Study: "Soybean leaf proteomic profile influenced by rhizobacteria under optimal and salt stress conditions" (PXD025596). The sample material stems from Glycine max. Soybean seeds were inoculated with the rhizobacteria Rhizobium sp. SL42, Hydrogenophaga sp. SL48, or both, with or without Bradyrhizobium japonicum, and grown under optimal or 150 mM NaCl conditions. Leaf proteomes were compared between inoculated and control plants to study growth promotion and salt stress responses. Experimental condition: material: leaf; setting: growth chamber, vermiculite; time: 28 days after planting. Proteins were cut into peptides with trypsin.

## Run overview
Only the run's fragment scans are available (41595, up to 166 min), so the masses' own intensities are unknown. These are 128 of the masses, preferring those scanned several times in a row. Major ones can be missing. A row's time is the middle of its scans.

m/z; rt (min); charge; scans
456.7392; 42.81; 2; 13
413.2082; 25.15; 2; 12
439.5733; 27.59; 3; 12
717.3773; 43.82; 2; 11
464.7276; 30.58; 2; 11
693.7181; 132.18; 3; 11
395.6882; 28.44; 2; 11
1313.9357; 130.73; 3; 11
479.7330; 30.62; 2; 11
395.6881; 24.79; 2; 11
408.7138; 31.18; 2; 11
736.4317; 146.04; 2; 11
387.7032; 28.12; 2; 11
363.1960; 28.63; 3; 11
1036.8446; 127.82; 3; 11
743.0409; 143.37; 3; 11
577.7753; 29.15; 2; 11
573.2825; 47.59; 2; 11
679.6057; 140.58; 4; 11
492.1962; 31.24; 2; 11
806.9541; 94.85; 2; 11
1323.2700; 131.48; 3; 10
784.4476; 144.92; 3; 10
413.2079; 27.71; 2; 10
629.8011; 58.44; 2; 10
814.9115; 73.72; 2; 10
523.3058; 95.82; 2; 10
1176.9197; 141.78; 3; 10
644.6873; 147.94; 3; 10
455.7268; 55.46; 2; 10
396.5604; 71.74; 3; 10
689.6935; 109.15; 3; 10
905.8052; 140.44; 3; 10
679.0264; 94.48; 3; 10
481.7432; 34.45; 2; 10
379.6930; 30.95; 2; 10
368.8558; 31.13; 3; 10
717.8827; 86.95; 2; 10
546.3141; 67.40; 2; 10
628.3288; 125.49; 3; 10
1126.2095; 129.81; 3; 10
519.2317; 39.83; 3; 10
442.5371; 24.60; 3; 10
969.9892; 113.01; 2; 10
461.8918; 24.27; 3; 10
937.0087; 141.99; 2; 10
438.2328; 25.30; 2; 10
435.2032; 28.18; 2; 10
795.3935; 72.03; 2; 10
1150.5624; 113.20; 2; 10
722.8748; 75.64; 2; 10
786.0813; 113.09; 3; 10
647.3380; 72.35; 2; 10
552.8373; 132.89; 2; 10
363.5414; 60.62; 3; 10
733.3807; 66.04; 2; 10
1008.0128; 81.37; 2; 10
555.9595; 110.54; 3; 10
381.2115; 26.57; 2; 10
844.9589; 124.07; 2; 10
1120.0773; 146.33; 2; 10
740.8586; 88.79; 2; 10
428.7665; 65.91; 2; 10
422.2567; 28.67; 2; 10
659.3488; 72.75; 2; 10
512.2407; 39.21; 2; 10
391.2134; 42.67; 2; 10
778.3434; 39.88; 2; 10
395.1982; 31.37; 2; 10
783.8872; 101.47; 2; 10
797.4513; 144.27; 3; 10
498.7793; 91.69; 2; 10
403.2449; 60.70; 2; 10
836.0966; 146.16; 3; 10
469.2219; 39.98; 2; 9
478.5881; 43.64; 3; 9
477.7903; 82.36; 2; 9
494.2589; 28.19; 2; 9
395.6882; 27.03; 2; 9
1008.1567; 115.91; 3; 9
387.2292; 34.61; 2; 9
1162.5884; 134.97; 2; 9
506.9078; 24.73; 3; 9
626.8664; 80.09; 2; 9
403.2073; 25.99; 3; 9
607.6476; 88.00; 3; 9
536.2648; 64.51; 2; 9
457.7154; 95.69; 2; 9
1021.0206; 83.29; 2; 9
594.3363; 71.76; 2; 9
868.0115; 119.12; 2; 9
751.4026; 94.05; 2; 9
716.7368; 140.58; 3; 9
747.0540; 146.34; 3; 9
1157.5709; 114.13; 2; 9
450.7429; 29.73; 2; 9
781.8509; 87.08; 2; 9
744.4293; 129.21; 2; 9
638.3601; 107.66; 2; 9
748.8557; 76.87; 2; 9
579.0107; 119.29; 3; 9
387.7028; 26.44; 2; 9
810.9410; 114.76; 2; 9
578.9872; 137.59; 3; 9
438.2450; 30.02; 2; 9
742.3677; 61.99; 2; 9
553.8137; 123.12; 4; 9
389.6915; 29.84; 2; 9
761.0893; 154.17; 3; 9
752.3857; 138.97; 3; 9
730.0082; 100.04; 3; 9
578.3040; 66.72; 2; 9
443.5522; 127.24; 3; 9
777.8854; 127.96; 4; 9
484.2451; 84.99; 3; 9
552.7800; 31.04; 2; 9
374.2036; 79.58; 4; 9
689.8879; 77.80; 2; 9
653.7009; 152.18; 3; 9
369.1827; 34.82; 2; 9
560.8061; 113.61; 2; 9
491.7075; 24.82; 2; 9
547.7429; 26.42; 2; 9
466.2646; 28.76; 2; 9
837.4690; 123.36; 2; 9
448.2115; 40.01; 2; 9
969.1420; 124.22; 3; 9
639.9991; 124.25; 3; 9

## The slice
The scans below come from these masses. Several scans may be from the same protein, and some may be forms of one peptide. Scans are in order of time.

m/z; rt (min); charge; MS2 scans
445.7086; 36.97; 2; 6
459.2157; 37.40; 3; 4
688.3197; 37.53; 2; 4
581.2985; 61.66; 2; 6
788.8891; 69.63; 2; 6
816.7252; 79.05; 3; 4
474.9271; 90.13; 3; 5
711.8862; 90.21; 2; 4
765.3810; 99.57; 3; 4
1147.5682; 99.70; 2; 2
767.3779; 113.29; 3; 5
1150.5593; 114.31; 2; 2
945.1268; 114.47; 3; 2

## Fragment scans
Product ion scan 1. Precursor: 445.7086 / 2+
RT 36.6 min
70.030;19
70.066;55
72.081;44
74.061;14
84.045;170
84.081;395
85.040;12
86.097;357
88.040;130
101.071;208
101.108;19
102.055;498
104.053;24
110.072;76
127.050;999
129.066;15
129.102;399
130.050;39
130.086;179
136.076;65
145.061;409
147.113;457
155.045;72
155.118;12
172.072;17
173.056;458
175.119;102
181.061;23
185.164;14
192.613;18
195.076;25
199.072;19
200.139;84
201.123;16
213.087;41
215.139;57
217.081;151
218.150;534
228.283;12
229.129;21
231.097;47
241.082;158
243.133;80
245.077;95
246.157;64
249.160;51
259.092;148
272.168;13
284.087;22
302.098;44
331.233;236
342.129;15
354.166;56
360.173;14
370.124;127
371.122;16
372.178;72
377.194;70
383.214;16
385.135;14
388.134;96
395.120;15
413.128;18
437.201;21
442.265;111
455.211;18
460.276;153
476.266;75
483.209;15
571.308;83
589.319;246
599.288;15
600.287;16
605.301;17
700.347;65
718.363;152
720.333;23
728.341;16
Candidate: GDEEELAK - 0.99
Identified fragments: [(218.150, "y2"), (102.055, "imm E"), (173.056, "b2"), (147.113, "y1"), (145.061, "a2"), (129.102, "y1-H2O"), (84.081, "imm K-NH3"), (86.097, "imm L/I"), (589.319, "y5"), (331.233, "y3"), (130.086, "y1-NH3"), (84.045, "imm E-H2O"), (241.082, "internal-EE-H2O"), (460.276, "y4"), (718.363, "y6"), (217.081, "internal-DE-CO"), (259.092, "internal-EE"), (88.040, "imm D"), (370.124, "internal-EEE-H2O"), (442.265, "y4-H2O"), (388.134, "internal-EEE"), (245.077, "internal-DE"), (200.139, "y2-H2O"), (571.308, "y5-H2O"), (243.133, "internal-EL"), (155.045, "b2-H2O"), (372.178, "internal-EEL"), (700.347, "y6-H2O"), (215.139, "internal-EL-CO"), (354.166, "internal-EEL-H2O"), (231.097, "internal-EE-CO"), (302.098, "b3"), (284.087, "b3-H2O"), (101.108, "imm K"), (413.128, "b4-H2O"), (201.123, "y2-NH3")]

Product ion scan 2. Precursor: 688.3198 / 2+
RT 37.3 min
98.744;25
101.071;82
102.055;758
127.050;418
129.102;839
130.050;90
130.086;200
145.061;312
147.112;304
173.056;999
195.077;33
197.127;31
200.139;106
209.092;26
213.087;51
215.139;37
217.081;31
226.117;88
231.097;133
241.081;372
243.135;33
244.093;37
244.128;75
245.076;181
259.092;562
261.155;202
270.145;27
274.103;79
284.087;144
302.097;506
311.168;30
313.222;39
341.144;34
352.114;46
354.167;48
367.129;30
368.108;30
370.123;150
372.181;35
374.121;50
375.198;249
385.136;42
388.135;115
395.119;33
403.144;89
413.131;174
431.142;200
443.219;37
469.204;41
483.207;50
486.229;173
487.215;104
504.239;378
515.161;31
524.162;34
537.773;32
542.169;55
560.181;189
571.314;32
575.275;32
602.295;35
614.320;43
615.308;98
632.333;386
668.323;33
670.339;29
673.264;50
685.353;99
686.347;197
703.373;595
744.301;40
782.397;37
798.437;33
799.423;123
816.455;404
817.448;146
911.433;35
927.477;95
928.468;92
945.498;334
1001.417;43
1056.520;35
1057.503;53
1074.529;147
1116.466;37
Against scan 1, the neutral mass is about 485.22 Da heavier. The peaks in common include that scan's b2, b3 and y1. Moved by the same mass: that scan's y2 to 703.373 (y6 here), y3 to 816.455 (y7 here), y4 to 945.498 (y8 here).
Candidate: GDEEELAKENNK - 0.99
Identified fragments: [(173.056, "b2"), (129.102, "y1-H2O"), (102.055, "imm E"), (703.373, "y6"), (259.092, "internal-EE"), (302.097, "b3"), (816.455, "y7"), (632.333, "y5"), (504.239, "y4"), (241.081, "internal-EE-H2O"), (945.498, "y8"), (145.061, "a2"), (147.112, "y1"), (375.198, "y3"), (261.155, "y2"), (431.142, "b4"), (130.086, "y1-NH3"), (686.347, "y6-NH3"), (560.181, "b5"), (245.076, "internal-DE"), (413.131, "b4-H2O"), (486.229, "y4-H2O"), (370.123, "internal-EEE-H2O"), (284.087, "b3-H2O"), (231.097, "internal-EE-CO"), (799.423, "y7-NH3"), (388.135, "internal-EEE"), (200.139, "internal-AK"), (487.215, "y4-NH3"), (615.308, "y5-NH3"), (928.468, "y8-NH3"), (403.144, "a4"), (274.103, "a3"), (244.128, "y2-NH3"), (542.169, "b5-H2O"), (1057.503, "y9-NH3"), (374.121, "internal-DEE"), (673.264, "b6"), (614.320, "y5-H2O"), (744.301, "b7"), (313.222, "internal-LAK"), (244.093, "internal-EN"), (215.139, "internal-EL-CO"), (602.295, "y10(2+)"), (1056.520, "y9-H2O"), (243.135, "internal-EL"), (537.773, "y9(2+)"), (217.081, "internal-DE-CO")]

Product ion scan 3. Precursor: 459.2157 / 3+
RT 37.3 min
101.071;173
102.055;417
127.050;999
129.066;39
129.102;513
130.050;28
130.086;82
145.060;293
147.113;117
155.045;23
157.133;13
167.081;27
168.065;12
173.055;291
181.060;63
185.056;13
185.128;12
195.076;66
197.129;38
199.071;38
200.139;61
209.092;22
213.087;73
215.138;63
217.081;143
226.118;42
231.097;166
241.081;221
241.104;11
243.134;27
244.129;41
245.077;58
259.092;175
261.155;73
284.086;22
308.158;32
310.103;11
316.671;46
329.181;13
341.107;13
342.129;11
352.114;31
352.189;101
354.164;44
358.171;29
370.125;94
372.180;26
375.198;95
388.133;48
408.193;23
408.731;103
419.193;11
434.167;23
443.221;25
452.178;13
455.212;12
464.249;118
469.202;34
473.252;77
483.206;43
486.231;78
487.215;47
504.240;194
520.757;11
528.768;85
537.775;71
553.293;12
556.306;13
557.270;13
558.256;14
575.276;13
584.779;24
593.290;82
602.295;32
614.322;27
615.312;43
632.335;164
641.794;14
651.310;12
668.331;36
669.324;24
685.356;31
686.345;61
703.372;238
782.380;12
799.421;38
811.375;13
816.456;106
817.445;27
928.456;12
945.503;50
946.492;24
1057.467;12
The same neutral mass as scan 2, at another charge and at about the same time. The peaks in common include that scan's y3, y4, y5, y6, y7, y8, y9(2+) and y10(2+).
Candidate: GDEEELAKENNK - 0.99
Identified fragments: [(129.102, "y1-H2O"), (102.055, "imm E"), (145.060, "a2"), (173.055, "b2"), (703.372, "y6"), (241.081, "internal-EE-H2O"), (504.240, "y4"), (259.092, "internal-EE"), (231.097, "internal-EE-CO"), (632.335, "y5"), (217.081, "internal-DE-CO"), (464.249, "y8-H2O(2+)"), (147.113, "y1"), (816.456, "y7"), (408.731, "y7(2+)"), (352.189, "y6(2+)"), (375.198, "y3"), (370.125, "internal-EEE-H2O"), (528.768, "y9-H2O(2+)"), (593.290, "y10-H2O(2+)"), (130.086, "y1-NH3"), (486.231, "y4-H2O"), (473.252, "y8(2+)"), (261.155, "y2"), (537.775, "y9(2+)"), (215.138, "internal-EL-CO"), (686.345, "y6-NH3"), (200.139, "internal-AK"), (245.077, "internal-DE"), (945.503, "y8"), (388.133, "internal-EEE"), (487.215, "y4-NH3"), (316.671, "y5(2+)"), (615.312, "y5-NH3"), (244.129, "y2-NH3"), (799.421, "y7-NH3"), (602.295, "y10(2+)"), (308.158, "y5-NH3(2+)"), (685.356, "y6-H2O"), (358.171, "y3-NH3"), (243.134, "internal-EL"), (614.322, "y5-H2O"), (443.221, "internal-AKEN"), (155.045, "b2-H2O"), (284.086, "b3-H2O"), (157.133, "internal-LA-CO"), (329.181, "internal-AKE"), (185.128, "internal-LA")]

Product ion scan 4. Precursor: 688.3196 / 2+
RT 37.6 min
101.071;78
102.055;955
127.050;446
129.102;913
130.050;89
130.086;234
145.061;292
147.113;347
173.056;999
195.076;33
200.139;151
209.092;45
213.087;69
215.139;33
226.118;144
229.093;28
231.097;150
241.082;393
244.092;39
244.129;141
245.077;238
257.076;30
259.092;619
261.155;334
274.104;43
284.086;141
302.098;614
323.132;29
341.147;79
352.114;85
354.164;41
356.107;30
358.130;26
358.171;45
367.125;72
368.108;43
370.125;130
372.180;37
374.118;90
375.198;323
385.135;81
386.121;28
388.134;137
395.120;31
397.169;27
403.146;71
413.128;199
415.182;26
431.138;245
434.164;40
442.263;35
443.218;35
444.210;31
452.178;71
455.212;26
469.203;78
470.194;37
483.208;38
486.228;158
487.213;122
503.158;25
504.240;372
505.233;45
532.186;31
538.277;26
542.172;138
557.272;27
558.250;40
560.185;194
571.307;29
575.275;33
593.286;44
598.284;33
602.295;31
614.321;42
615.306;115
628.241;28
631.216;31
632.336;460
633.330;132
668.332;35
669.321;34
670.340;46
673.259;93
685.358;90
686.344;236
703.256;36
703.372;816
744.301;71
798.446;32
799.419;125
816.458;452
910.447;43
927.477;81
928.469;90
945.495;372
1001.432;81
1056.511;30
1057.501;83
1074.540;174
Same precursor as scan 2 and at about the same time. Shared peaks include scan 2's y2, y3, y4, y5, y6, y7, y8 and y10(2+).
Candidate: GDEEELAKENNK - 0.99
Identified fragments: [(173.056, "b2"), (102.055, "imm E"), (129.102, "y1-H2O"), (703.372, "y6"), (259.092, "internal-EE"), (302.098, "b3"), (632.336, "y5"), (816.458, "y7"), (241.082, "internal-EE-H2O"), (504.240, "y4"), (945.495, "y8"), (147.113, "y1"), (261.155, "y2"), (375.198, "y3"), (145.061, "a2"), (431.138, "b4"), (245.077, "internal-DE"), (686.344, "y6-NH3"), (130.086, "y1-NH3"), (413.128, "b4-H2O"), (560.185, "b5"), (1074.540, "y9"), (486.228, "y4-H2O"), (200.139, "internal-AK"), (231.097, "internal-EE-CO"), (244.129, "y2-NH3"), (284.086, "b3-H2O"), (542.172, "b5-H2O"), (388.134, "internal-EEE"), (370.125, "internal-EEE-H2O"), (487.213, "y4-NH3"), (615.306, "y5-NH3"), (673.259, "b6"), (374.118, "internal-DEE"), (685.358, "y6-H2O"), (928.469, "y8-NH3"), (1001.432, "b9"), (744.301, "b7"), (403.146, "a4"), (358.171, "y3-NH3"), (593.286, "y10-H2O(2+)"), (274.104, "a3"), (614.321, "y5-H2O"), (558.250, "b10(2+)"), (244.092, "internal-EN"), (442.263, "internal-ELAK"), (798.446, "y7-H2O"), (602.295, "y10(2+)"), (532.186, "a5"), (356.107, "internal-DEE-H2O"), (229.093, "internal-NN"), (503.158, "internal-DEEE")]

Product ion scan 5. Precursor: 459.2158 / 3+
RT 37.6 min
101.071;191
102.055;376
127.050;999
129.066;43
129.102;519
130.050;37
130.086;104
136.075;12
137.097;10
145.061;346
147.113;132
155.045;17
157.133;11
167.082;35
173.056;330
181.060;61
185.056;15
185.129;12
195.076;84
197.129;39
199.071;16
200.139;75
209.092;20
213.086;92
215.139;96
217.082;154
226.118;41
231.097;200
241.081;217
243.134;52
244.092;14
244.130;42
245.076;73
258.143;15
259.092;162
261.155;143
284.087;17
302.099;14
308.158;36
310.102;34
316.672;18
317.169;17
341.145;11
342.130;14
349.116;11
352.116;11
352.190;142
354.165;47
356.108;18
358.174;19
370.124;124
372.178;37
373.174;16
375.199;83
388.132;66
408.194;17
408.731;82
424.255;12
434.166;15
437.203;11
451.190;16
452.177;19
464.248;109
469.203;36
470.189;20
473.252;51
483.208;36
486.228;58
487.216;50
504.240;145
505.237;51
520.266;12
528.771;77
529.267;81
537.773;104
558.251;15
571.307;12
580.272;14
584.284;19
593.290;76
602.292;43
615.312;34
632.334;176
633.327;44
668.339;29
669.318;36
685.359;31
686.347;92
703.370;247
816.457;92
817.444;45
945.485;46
Same precursor as scan 3 and at about the same time. Shared peaks include that scan's y5(2+), y6, y6(2+), y7, y7(2+), y8(2+), y9(2+) and y10(2+).
Candidate: GDEEELAKENNK - 0.99
Identified fragments: [(129.102, "y1-H2O"), (102.055, "imm E"), (145.061, "a2"), (173.056, "b2"), (703.370, "y6"), (241.081, "internal-EE-H2O"), (231.097, "internal-EE-CO"), (632.334, "y5"), (259.092, "internal-EE"), (217.082, "internal-DE-CO"), (504.240, "y4"), (261.155, "y2"), (352.190, "y6(2+)"), (147.113, "y1"), (370.124, "internal-EEE-H2O"), (464.248, "y8-H2O(2+)"), (537.773, "y9(2+)"), (130.086, "y1-NH3"), (215.139, "internal-EL-CO"), (816.457, "y7"), (686.347, "y6-NH3"), (375.199, "y3"), (408.731, "y7(2+)"), (529.267, "y9-NH3(2+)"), (528.771, "y9-H2O(2+)"), (593.290, "y10-H2O(2+)"), (200.139, "internal-AK"), (245.076, "internal-DE"), (388.132, "internal-EEE"), (486.228, "y4-H2O"), (243.134, "internal-EL"), (473.252, "y8(2+)"), (487.216, "y4-NH3"), (354.165, "internal-EEL-H2O"), (602.292, "y10(2+)"), (244.130, "y2-NH3"), (372.178, "internal-EEL"), (308.158, "y5-NH3(2+)"), (615.312, "y5-NH3"), (685.359, "y6-H2O"), (358.174, "y3-NH3"), (316.672, "y5(2+)"), (284.087, "b3-H2O"), (155.045, "b2-H2O"), (258.143, "internal-KE"), (558.251, "b10(2+)"), (244.092, "internal-EN"), (302.099, "b3"), (185.129, "internal-LA"), (157.133, "internal-LA-CO")]

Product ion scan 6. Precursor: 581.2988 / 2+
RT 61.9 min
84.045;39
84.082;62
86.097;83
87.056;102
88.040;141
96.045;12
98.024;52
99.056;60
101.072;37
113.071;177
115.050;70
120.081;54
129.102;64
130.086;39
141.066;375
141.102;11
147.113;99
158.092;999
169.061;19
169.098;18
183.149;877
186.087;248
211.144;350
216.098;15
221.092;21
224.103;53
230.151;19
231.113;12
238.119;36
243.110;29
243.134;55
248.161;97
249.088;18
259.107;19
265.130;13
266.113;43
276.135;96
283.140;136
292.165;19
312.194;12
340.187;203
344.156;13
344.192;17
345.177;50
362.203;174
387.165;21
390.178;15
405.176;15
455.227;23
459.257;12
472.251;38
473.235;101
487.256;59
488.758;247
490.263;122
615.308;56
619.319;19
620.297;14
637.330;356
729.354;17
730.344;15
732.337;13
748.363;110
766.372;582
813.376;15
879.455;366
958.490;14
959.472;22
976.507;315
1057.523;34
Candidate: NAPLEFQNTK - 0.99
Identified fragments: [(158.092, "a2"), (183.149, "internal-PL-CO"), (766.372, "y6"), (879.455, "y7"), (637.330, "y5"), (211.144, "internal-PL"), (976.507, "y8"), (186.087, "b2"), (488.758, "y8(2+)"), (340.187, "internal-PLE"), (362.203, "y3"), (283.140, "b3"), (490.263, "y4"), (748.363, "y6-H2O"), (87.056, "a1"), (473.235, "y4-NH3"), (147.113, "y1"), (248.161, "y2"), (276.135, "internal-FQ"), (86.097, "imm L/I"), (129.102, "y1-H2O"), (84.082, "imm K-NH3"), (487.256, "internal-PLEF"), (243.134, "internal-LE"), (120.081, "imm F"), (345.177, "y3-NH3"), (266.113, "b3-NH3"), (84.045, "imm E-H2O"), (130.086, "y1-NH3"), (472.251, "y4-H2O"), (101.072, "imm Q"), (243.110, "internal-QN"), (387.165, "internal-EFQ-H2O"), (169.061, "b2-NH3"), (619.319, "y5-H2O"), (230.151, "y2-H2O"), (169.098, "internal-AP"), (729.354, "internal-PLEFQN"), (344.192, "y3-H2O"), (405.176, "internal-EFQ"), (216.098, "internal-NT"), (390.178, "internal-FQN"), (958.490, "y8-H2O"), (344.156, "internal-QNT"), (265.130, "b3-H2O"), (141.102, "internal-AP-CO")]

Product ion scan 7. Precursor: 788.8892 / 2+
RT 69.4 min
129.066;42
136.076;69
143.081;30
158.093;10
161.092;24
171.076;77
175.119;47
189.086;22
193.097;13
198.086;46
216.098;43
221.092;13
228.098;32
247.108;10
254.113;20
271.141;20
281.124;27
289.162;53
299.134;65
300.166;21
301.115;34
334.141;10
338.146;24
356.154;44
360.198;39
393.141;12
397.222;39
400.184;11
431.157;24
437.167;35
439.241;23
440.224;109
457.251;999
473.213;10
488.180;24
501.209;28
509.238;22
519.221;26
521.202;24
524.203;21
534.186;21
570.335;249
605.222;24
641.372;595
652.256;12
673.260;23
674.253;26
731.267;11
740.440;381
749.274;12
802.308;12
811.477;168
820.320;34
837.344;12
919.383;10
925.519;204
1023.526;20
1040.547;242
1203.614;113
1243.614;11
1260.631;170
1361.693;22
Candidate: GASTGYDNAVALPAGGR - 0.99
Identified fragments: [(457.251, "y5"), (641.372, "y7"), (740.440, "y8"), (570.335, "y6"), (1040.547, "y11"), (925.519, "y10"), (1260.631, "y13"), (811.477, "y9"), (1203.614, "y12"), (440.224, "y5-NH3"), (171.076, "internal-ST-H2O"), (136.076, "imm Y"), (299.134, "b4-H2O"), (289.162, "y3"), (175.119, "y1"), (198.086, "b3-H2O"), (356.154, "b5-H2O"), (216.098, "b3"), (129.066, "b2"), (360.198, "y4"), (437.167, "internal-TGYD"), (301.115, "internal-DNA"), (519.221, "b6-H2O"), (161.092, "internal-ST-CO"), (189.086, "internal-ST"), (1023.526, "y11-NH3"), (193.097, "internal-GY-CO"), (221.092, "internal-GY"), (652.256, "b7"), (749.274, "b8-NH3"), (837.344, "b9"), (393.141, "internal-YDN"), (1243.614, "y13-NH3"), (400.184, "internal-DNAV"), (158.093, "y1-NH3"), (919.383, "b10-NH3")]

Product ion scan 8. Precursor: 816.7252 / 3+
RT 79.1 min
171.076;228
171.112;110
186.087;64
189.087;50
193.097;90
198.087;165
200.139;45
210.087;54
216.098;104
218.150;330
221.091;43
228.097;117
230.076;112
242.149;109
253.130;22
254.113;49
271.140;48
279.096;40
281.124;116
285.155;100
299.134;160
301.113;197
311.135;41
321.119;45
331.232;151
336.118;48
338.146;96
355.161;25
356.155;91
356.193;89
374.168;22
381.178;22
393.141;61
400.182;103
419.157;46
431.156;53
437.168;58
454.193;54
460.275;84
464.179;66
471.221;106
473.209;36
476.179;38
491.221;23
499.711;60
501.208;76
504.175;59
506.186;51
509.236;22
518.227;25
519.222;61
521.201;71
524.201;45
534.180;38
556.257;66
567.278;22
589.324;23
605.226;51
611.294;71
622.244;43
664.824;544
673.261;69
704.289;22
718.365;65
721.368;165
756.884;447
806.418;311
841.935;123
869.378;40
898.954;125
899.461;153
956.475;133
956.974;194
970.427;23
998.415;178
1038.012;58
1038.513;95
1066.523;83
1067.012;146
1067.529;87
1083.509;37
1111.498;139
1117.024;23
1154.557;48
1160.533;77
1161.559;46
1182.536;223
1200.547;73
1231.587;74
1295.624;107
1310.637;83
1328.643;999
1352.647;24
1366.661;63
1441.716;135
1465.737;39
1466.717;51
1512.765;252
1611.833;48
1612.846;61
Relative to scan 7, this peptide measures about 871.39 Da heavier. Shared peaks include scan 7's b3. Moved by the same mass: scan 7's y3 to 1160.533 (y11 here), y4 to 1231.587 (y12 here), y5 to 1328.643 (y13 here), y6 to 1441.716 (y14 here), y7 to 1512.765 (y15 here).
Candidate: GASTGYDNAVALPAGGRGDEEELAK - 0.99
Identified fragments: [(1328.643, "y13"), (664.824, "y13(2+)"), (756.884, "y15(2+)"), (218.150, "y2"), (806.418, "y16(2+)"), (1512.765, "y15"), (171.076, "internal-ST-H2O"), (301.113, "internal-DNA"), (956.974, "y19(2+) iso1"), (198.087, "b3-H2O"), (721.368, "y14(2+)"), (299.134, "b4-H2O"), (899.461, "y18(2+) iso1"), (331.232, "y3"), (1441.716, "y14"), (956.475, "y19(2+)"), (898.954, "y18(2+)"), (841.935, "y17(2+)"), (230.076, "internal-DN"), (171.112, "internal-AV"), (242.149, "internal-AVA"), (216.098, "b3"), (400.182, "internal-DNAV"), (285.155, "internal-NAV"), (1038.513, "y20(2+) iso1"), (356.155, "b5-H2O"), (193.097, "internal-GY-CO"), (356.193, "internal-NAVA"), (460.275, "y4"), (1066.523, "y21(2+)"), (1310.637, "y13-H2O"), (1160.533, "y11"), (1231.587, "y12"), (1200.547, "b13-NH3"), (464.179, "internal-YDNA"), (718.365, "y6"), (186.087, "internal-NA"), (1612.846, "y16 iso1"), (393.141, "internal-YDN"), (519.222, "b6-H2O"), (1038.012, "y20(2+)"), (437.168, "internal-TGYD"), (189.087, "internal-ST"), (336.118, "internal-GYD"), (1611.833, "y16"), (200.139, "y2-H2O"), (221.091, "internal-GY"), (279.096, "internal-YD"), (1117.024, "y22(2+)"), (589.324, "y5"), (374.168, "b5")]

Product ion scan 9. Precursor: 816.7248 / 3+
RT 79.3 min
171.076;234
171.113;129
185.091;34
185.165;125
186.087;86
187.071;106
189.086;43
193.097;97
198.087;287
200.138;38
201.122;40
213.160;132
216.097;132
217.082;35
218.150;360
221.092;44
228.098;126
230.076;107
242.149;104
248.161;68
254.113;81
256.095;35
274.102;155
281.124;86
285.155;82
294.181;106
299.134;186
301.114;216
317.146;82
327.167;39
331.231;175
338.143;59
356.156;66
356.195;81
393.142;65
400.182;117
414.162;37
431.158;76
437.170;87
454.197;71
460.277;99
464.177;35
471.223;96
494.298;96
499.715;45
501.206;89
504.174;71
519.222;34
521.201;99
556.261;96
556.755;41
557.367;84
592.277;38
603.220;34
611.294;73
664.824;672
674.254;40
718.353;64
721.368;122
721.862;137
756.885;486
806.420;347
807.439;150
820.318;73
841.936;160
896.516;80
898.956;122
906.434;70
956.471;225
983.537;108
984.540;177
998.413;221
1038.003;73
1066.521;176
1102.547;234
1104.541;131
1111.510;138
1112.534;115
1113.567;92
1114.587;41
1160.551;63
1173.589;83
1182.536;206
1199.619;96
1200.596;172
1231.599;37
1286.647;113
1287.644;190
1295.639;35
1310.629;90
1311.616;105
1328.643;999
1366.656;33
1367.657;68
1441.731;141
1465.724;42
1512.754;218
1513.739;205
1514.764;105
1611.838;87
Same precursor as scan 8 and at about the same time. Recurring here: scan 8's y15(2+), y16, y16(2+), y17(2+), y18(2+), y19(2+), y20(2+) and y21(2+).
Candidate: GASTGYDNAVALPAGGRGDEEELAK - 0.99
Identified fragments: [(1328.643, "y13"), (664.824, "y13(2+)"), (756.885, "y15(2+)"), (218.150, "y2"), (806.420, "y16(2+)"), (198.087, "b3-H2O"), (171.076, "internal-ST-H2O"), (956.471, "y19(2+)"), (1512.754, "y15"), (301.114, "internal-DNA"), (299.134, "b4-H2O"), (1066.521, "y21(2+)"), (331.231, "y3"), (841.936, "y17(2+)"), (1441.731, "y14"), (216.097, "b3"), (171.113, "internal-AV"), (721.368, "y14(2+)"), (898.956, "y18(2+)"), (400.182, "internal-DNAV"), (230.076, "internal-DN"), (1311.616, "y13-NH3"), (242.149, "internal-AVA"), (460.277, "y4"), (193.097, "internal-GY-CO"), (1310.629, "y13-H2O"), (1611.838, "y16"), (186.087, "internal-NA"), (317.146, "b4"), (285.155, "internal-NAV"), (356.195, "internal-NAVA"), (1038.003, "y20(2+)"), (820.318, "b9-NH3"), (356.156, "b5-H2O"), (393.142, "internal-YDN"), (718.353, "y6"), (1160.551, "y11"), (221.092, "internal-GY"), (189.086, "internal-ST"), (201.122, "y2-NH3"), (200.138, "y2-H2O"), (1231.599, "y12"), (464.177, "internal-YDNA"), (519.222, "b6-H2O")]

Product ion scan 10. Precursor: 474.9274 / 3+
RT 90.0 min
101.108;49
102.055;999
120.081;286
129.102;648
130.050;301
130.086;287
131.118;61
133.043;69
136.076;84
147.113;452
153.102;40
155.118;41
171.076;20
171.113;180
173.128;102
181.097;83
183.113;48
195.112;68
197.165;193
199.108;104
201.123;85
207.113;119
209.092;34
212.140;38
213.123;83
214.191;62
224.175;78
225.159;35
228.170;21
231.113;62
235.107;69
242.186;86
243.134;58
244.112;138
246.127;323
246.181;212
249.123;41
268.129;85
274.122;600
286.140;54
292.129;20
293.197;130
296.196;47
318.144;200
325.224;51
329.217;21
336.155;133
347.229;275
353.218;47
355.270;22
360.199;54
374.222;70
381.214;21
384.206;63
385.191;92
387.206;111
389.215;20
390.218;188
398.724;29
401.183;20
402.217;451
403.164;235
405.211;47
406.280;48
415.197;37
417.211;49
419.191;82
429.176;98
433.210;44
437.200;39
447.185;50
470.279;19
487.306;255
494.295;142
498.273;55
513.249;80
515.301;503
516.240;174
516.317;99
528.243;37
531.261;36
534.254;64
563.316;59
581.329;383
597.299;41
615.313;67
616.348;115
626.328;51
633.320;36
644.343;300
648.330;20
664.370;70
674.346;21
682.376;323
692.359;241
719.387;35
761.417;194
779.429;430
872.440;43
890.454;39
Candidate: KLC[Carbamidomethyl]LEPTSFTVK - 0.99
Identified fragments: [(102.055, "imm E"), (129.102, "y1-H2O"), (274.122, "internal-LC[Carbamidomethyl]"), (515.301, "b4"), (147.113, "y1"), (402.217, "b3"), (779.429, "y7"), (581.329, "y5"), (682.376, "y6"), (246.127, "internal-LC[Carbamidomethyl]-CO"), (644.343, "b5"), (130.086, "y1-NH3"), (120.081, "imm F"), (347.229, "y3"), (487.306, "a4"), (403.164, "internal-C[Carbamidomethyl]LE"), (246.181, "y2"), (318.144, "internal-TSF-H2O"), (761.417, "y7-H2O"), (390.218, "y7(2+)"), (171.113, "internal-PT-CO"), (494.295, "y4"), (336.155, "internal-TSF"), (207.113, "internal-SF-CO"), (616.348, "a5"), (387.206, "internal-LC[Carbamidomethyl]L"), (199.108, "internal-PT"), (173.128, "internal-TV-CO"), (385.191, "b3-NH3"), (242.186, "b2"), (268.129, "internal-PTS-H2O"), (201.123, "internal-TV"), (181.097, "internal-PT-H2O"), (224.175, "b2-H2O"), (374.222, "a3"), (664.370, "y6-H2O"), (133.043, "imm C(cam)"), (235.107, "internal-SF"), (534.254, "internal-PTSFT"), (384.206, "b3-H2O"), (214.191, "a2"), (231.113, "internal-FT-H2O"), (563.316, "y5-H2O"), (243.134, "internal-LE"), (498.273, "b4-NH3"), (286.140, "internal-PTS"), (626.328, "b5-H2O"), (101.108, "a1"), (183.113, "internal-TV-H2O"), (433.210, "internal-PTSF"), (249.123, "internal-FT"), (890.454, "y8-H2O"), (437.200, "internal-TSFT"), (633.320, "internal-PTSFTV"), (225.159, "b2-NH3"), (381.214, "y7-H2O(2+)"), (228.170, "y2-H2O"), (329.217, "y3-H2O")]

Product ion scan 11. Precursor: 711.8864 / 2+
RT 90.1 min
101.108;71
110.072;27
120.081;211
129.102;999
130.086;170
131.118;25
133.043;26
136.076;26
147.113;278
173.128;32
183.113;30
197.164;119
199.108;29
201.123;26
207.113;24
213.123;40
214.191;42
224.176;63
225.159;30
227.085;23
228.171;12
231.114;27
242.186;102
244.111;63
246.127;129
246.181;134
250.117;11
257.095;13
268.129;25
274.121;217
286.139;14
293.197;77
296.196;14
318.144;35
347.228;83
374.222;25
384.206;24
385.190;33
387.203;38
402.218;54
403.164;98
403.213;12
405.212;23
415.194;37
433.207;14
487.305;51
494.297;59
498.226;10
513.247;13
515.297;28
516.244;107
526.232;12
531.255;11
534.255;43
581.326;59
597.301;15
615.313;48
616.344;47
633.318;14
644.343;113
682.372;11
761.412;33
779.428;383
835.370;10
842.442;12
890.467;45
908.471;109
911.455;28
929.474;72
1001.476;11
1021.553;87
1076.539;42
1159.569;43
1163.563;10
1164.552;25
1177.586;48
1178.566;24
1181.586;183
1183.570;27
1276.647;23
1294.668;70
The same neutral mass as scan 10, in a different charge state and at about the same time. Recurring here: scan 10's b5, y1, y2, y3, y4, y5, y6 and y7.
Candidate: KLC[Carbamidomethyl]LEPTSFTVK - 0.99
Identified fragments: [(129.102, "y1-H2O"), (779.428, "y7"), (147.113, "y1"), (274.121, "internal-LC[Carbamidomethyl]"), (120.081, "imm F"), (1181.586, "y10"), (130.086, "y1-NH3"), (246.181, "y2"), (246.127, "internal-LC[Carbamidomethyl]-CO"), (644.343, "b5"), (908.471, "y8"), (516.244, "internal-LC[Carbamidomethyl]LE"), (242.186, "b2"), (403.164, "internal-C[Carbamidomethyl]LE"), (1021.553, "y9"), (347.228, "y3"), (929.474, "b8"), (101.108, "a1"), (1294.668, "y11"), (224.176, "b2-H2O"), (581.326, "y5"), (494.297, "y4"), (402.218, "b3"), (487.305, "a4"), (1177.586, "b10"), (616.344, "a5"), (890.467, "y8-H2O"), (1159.569, "b10-H2O"), (534.255, "internal-PTSFT"), (1076.539, "b9"), (214.191, "a2"), (387.203, "internal-LC[Carbamidomethyl]L"), (761.412, "y7-H2O"), (385.190, "b3-NH3"), (173.128, "internal-TV-CO"), (183.113, "internal-TV-H2O"), (225.159, "b2-NH3"), (199.108, "internal-PT"), (515.297, "b4"), (911.455, "b8-H2O"), (133.043, "imm C(cam)"), (201.123, "internal-TV"), (268.129, "internal-PTS-H2O"), (374.222, "a3"), (1164.552, "y10-NH3"), (384.206, "b3-H2O"), (1276.647, "b11"), (286.139, "internal-PTS"), (433.207, "internal-PTSF"), (842.442, "b7"), (228.171, "y2-H2O"), (682.372, "y6"), (1163.563, "y10-H2O")]

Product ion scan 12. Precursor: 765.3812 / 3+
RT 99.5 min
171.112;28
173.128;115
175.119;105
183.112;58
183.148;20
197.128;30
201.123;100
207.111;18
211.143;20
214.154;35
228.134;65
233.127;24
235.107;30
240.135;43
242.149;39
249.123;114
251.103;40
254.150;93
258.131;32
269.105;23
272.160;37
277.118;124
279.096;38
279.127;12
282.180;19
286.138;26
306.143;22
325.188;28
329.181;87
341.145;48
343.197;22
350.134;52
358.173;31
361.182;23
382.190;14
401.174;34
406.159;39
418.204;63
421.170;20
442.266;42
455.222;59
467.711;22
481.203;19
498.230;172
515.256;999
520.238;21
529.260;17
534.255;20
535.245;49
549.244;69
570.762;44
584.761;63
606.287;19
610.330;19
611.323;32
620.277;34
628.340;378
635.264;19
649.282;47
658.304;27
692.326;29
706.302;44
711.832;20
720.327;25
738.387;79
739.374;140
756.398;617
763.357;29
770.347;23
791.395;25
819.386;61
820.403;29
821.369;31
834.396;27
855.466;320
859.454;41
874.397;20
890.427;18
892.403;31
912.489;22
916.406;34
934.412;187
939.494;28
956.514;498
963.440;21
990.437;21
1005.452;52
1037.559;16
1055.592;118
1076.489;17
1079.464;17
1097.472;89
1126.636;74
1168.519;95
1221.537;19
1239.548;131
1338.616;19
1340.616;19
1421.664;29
Candidate: FEEKDGIDYAAVTVQLPGGER - 0.99
Identified fragments: [(515.256, "y5"), (756.398, "y7"), (956.514, "y9"), (628.340, "y6"), (855.466, "y8"), (934.412, "b8"), (498.230, "y5-NH3"), (739.374, "y7-NH3"), (1239.548, "b11"), (277.118, "b2"), (173.128, "internal-VT-CO"), (249.123, "a2"), (175.119, "y1"), (201.123, "internal-VT"), (1168.519, "b10"), (254.150, "internal-AVT-H2O"), (1097.472, "b9"), (329.181, "internal-TVQ"), (549.244, "b9(2+)"), (228.134, "internal-VQ"), (584.761, "b10(2+)"), (418.204, "y4"), (819.386, "b7"), (183.112, "internal-VT-H2O"), (350.134, "internal-DYA"), (341.145, "internal-PGGE"), (649.282, "b5"), (706.302, "b6"), (442.266, "internal-TVQL"), (251.103, "internal-DY-CO"), (406.159, "b3"), (242.149, "internal-QL"), (279.096, "internal-DY"), (272.160, "internal-AVT"), (214.154, "internal-QL-CO"), (620.277, "b11(2+)"), (401.174, "y4-NH3"), (916.406, "b8-H2O"), (258.131, "y5(2+)"), (235.107, "internal-YA"), (1421.664, "b13-H2O"), (171.112, "internal-GI"), (939.494, "y9-NH3"), (325.188, "internal-LPGG"), (286.138, "internal-DGI"), (791.395, "a7"), (361.182, "y3"), (467.711, "b8(2+)"), (306.143, "internal-YAA"), (343.197, "internal-AAVT"), (211.143, "internal-LP"), (421.170, "internal-DYAA"), (534.255, "b4"), (183.148, "internal-LP-CO"), (1338.616, "b12"), (610.330, "y6-H2O"), (1221.537, "b11-H2O"), (207.111, "internal-YA-CO"), (1079.464, "b9-H2O")]

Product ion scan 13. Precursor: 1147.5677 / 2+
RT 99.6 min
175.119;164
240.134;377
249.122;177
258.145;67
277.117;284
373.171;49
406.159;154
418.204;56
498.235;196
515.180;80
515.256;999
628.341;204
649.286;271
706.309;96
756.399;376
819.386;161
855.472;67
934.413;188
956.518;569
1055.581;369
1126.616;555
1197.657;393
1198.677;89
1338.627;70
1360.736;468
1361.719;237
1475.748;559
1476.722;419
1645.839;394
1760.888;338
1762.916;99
The same neutral mass as scan 12, in a different charge state and at about the same time. The peaks in common include that scan's b12, y1, y4, y5, y6, y7, y8 and y9.
Candidate: FEEKDGIDYAAVTVQLPGGER - 0.99
Identified fragments: [(515.256, "y5"), (956.518, "y9"), (1475.748, "y14"), (1126.616, "y11"), (1360.736, "y13"), (1645.839, "y16"), (1197.657, "y12"), (240.134, "internal-EK-H2O"), (756.399, "y7"), (1055.581, "y10"), (1760.888, "y17"), (277.117, "b2"), (649.286, "b5"), (628.341, "y6"), (498.235, "y5-NH3"), (934.413, "b8"), (249.122, "a2"), (175.119, "y1"), (819.386, "b7"), (406.159, "b3"), (706.309, "b6"), (1338.627, "b12"), (855.472, "y8"), (258.145, "internal-EK"), (418.204, "y4"), (373.171, "internal-EKD")]

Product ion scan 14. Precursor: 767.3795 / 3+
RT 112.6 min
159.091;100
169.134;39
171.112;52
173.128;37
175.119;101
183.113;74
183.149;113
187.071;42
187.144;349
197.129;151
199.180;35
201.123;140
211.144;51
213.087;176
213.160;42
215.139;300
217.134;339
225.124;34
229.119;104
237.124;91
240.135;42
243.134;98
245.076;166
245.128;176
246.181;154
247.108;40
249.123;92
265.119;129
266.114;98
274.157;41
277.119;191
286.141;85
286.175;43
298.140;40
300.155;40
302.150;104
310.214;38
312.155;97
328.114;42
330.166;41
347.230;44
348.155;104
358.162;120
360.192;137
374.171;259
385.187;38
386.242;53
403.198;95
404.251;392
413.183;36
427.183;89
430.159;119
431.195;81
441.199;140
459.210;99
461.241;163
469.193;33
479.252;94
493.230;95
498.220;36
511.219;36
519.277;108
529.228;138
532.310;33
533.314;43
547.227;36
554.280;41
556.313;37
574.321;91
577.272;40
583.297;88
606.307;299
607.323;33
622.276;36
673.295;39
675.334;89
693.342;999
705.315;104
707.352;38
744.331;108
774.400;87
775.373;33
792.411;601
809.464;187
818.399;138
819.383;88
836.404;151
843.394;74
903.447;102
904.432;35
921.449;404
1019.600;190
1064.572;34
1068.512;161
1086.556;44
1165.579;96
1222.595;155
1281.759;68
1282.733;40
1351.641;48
Candidate: LTYTLDEIEGPFEVSSDGTVK - 0.99
Identified fragments: [(693.342, "y7"), (792.411, "y8"), (921.449, "y9"), (404.251, "y4"), (187.144, "a2"), (217.134, "internal-PF-CO"), (215.139, "b2"), (606.307, "y6"), (374.171, "internal-PFE"), (277.119, "internal-FE"), (245.128, "internal-PF"), (245.076, "internal-DE"), (461.241, "b4-H2O"), (1068.512, "y10"), (1222.595, "y12"), (246.181, "y2"), (836.404, "b7"), (197.129, "b2-H2O"), (201.123, "internal-TV"), (818.399, "b7-H2O"), (360.192, "b3-H2O"), (265.119, "internal-TY"), (358.162, "internal-LDE"), (519.277, "y5"), (229.119, "internal-LD"), (302.150, "internal-GPF"), (903.447, "y9-H2O"), (459.210, "internal-TLDE"), (243.134, "internal-EI"), (312.155, "internal-TLD-H2O"), (1165.579, "y11"), (493.230, "internal-YTLD"), (479.252, "b4"), (249.123, "internal-FE-CO"), (574.321, "b5-H2O"), (237.124, "internal-TY-CO"), (675.334, "y7-H2O"), (583.297, "y11(2+)"), (774.400, "y8-H2O"), (431.195, "internal-EGPF"), (183.113, "internal-TV-H2O"), (386.242, "y4-H2O"), (1351.641, "y13"), (347.230, "y3"), (187.071, "internal-EG"), (330.166, "internal-TLD"), (247.108, "internal-TY-H2O"), (300.155, "internal-IEG"), (173.128, "internal-TV-CO"), (904.432, "y9-NH3"), (225.124, "internal-EI-H2O")]

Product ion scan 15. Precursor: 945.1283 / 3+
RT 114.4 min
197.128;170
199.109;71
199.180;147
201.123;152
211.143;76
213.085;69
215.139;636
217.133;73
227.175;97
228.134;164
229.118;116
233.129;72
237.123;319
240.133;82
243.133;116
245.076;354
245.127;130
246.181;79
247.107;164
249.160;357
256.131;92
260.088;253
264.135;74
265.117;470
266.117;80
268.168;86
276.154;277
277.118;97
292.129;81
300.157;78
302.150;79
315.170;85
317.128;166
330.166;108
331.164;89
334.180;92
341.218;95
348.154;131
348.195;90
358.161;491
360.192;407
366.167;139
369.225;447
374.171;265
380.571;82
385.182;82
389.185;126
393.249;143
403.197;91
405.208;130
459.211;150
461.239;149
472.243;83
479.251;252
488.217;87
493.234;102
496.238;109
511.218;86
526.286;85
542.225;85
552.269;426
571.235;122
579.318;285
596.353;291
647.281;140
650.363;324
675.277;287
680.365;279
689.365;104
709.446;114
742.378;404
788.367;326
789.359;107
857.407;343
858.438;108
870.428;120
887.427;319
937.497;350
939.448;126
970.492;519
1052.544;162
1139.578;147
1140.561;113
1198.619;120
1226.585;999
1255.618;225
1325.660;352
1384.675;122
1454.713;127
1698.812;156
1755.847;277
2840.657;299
Relative to scan 14, this peptide measures about 533.25 Da heavier. The peaks in common include scan 14's b2 and b4. Moved by the same mass: scan 14's y4 to 937.497 (y8 here), y5 to 1052.544 (y9 here), y6 to 1139.578 (y10 here), y7 to 1226.585 (y11 here), y8 to 1325.660 (y12 here).
Candidate: LTYTLDEIEGPFEVSSDGTVKFEEK - 0.99
Identified fragments: [(1226.585, "y11"), (215.139, "b2"), (358.161, "internal-LDE"), (552.269, "y4"), (360.192, "b3-H2O"), (1325.660, "y12"), (937.497, "y8"), (680.365, "y5"), (1755.847, "y16"), (276.154, "y2"), (374.171, "internal-PFE"), (260.088, "internal-SDG"), (479.251, "b4"), (197.128, "b2-H2O"), (1052.544, "y9"), (1698.812, "y15"), (459.211, "internal-TLDE"), (461.239, "b4-H2O"), (1139.578, "y10"), (366.167, "internal-TYT"), (348.154, "internal-TYT-H2O"), (1454.713, "y13"), (939.448, "prec-NH3(3+)"), (330.166, "internal-TLD"), (493.234, "internal-YTLD"), (302.150, "internal-GPF"), (300.157, "internal-IEG")]

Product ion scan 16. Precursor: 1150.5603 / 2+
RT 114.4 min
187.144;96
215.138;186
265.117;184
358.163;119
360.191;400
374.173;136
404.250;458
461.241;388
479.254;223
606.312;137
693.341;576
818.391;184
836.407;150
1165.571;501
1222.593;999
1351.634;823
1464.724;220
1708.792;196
Same neutral mass as scan 14, at another charge, but 2 min later. The peaks in common include that scan's b4, b7, y4, y6, y7, y11, y12 and y13.
Candidate: LTYTLDEIEGPFEVSSDGTVK - 0.99
Identified fragments: [(1222.593, "y12"), (1351.634, "y13"), (693.341, "y7"), (1165.571, "y11"), (404.250, "y4"), (360.191, "b3-H2O"), (461.241, "b4-H2O"), (479.254, "b4"), (1464.724, "y14"), (1708.792, "y16"), (215.138, "b2"), (265.117, "internal-TY"), (818.391, "b7-H2O"), (836.407, "b7"), (606.312, "y6"), (374.173, "internal-PFE"), (358.163, "internal-LDE"), (187.144, "a2")]

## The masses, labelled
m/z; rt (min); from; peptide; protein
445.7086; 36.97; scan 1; GDEEELAK; 33 kDa subunit of oxygen evolving system of photosystem II (I1MNK0)
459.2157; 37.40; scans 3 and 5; GDEEELAKENNK; 33 kDa subunit of oxygen evolving system of photosystem II (I1MNK0)
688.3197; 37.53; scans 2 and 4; GDEEELAKENNK; 33 kDa subunit of oxygen evolving system of photosystem II (I1MNK0)
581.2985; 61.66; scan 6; NAPLEFQNTK; 33 kDa subunit of oxygen evolving system of photosystem II (I1MNK0)
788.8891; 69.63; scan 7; GASTGYDNAVALPAGGR; 33 kDa subunit of oxygen evolving system of photosystem II (I1MNK0)
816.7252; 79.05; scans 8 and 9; GASTGYDNAVALPAGGRGDEEELAK; 33 kDa subunit of oxygen evolving system of photosystem II (I1MNK0)
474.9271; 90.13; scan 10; KLC[Carbamidomethyl]LEPTSFTVK; 33 kDa subunit of oxygen evolving system of photosystem II (I1MNK0)
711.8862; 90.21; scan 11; KLC[Carbamidomethyl]LEPTSFTVK; 33 kDa subunit of oxygen evolving system of photosystem II (I1MNK0)
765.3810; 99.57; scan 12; FEEKDGIDYAAVTVQLPGGER; 33 kDa subunit of oxygen evolving system of photosystem II (I1MNK0)
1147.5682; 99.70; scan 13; FEEKDGIDYAAVTVQLPGGER; 33 kDa subunit of oxygen evolving system of photosystem II (I1MNK0)
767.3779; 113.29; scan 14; LTYTLDEIEGPFEVSSDGTVK; 33 kDa subunit of oxygen evolving system of photosystem II (I1MNK0)
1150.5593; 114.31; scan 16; LTYTLDEIEGPFEVSSDGTVK; 33 kDa subunit of oxygen evolving system of photosystem II (I1MNK0)
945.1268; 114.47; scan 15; LTYTLDEIEGPFEVSSDGTVKFEEK; 33 kDa subunit of oxygen evolving system of photosystem II (I1MNK0)

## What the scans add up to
- Scans 1, 2, 3, 4, 5, 6, 7, 8, 9, 10, 11, 12, 13, 14, 15 and 16: 9 peptides of 33 kDa subunit of oxygen evolving system of photosystem II (LOC100792252, I1MNK0). These scans cover residues 133-144, 151-160, 165-206 and 246-274 of its 331 residues.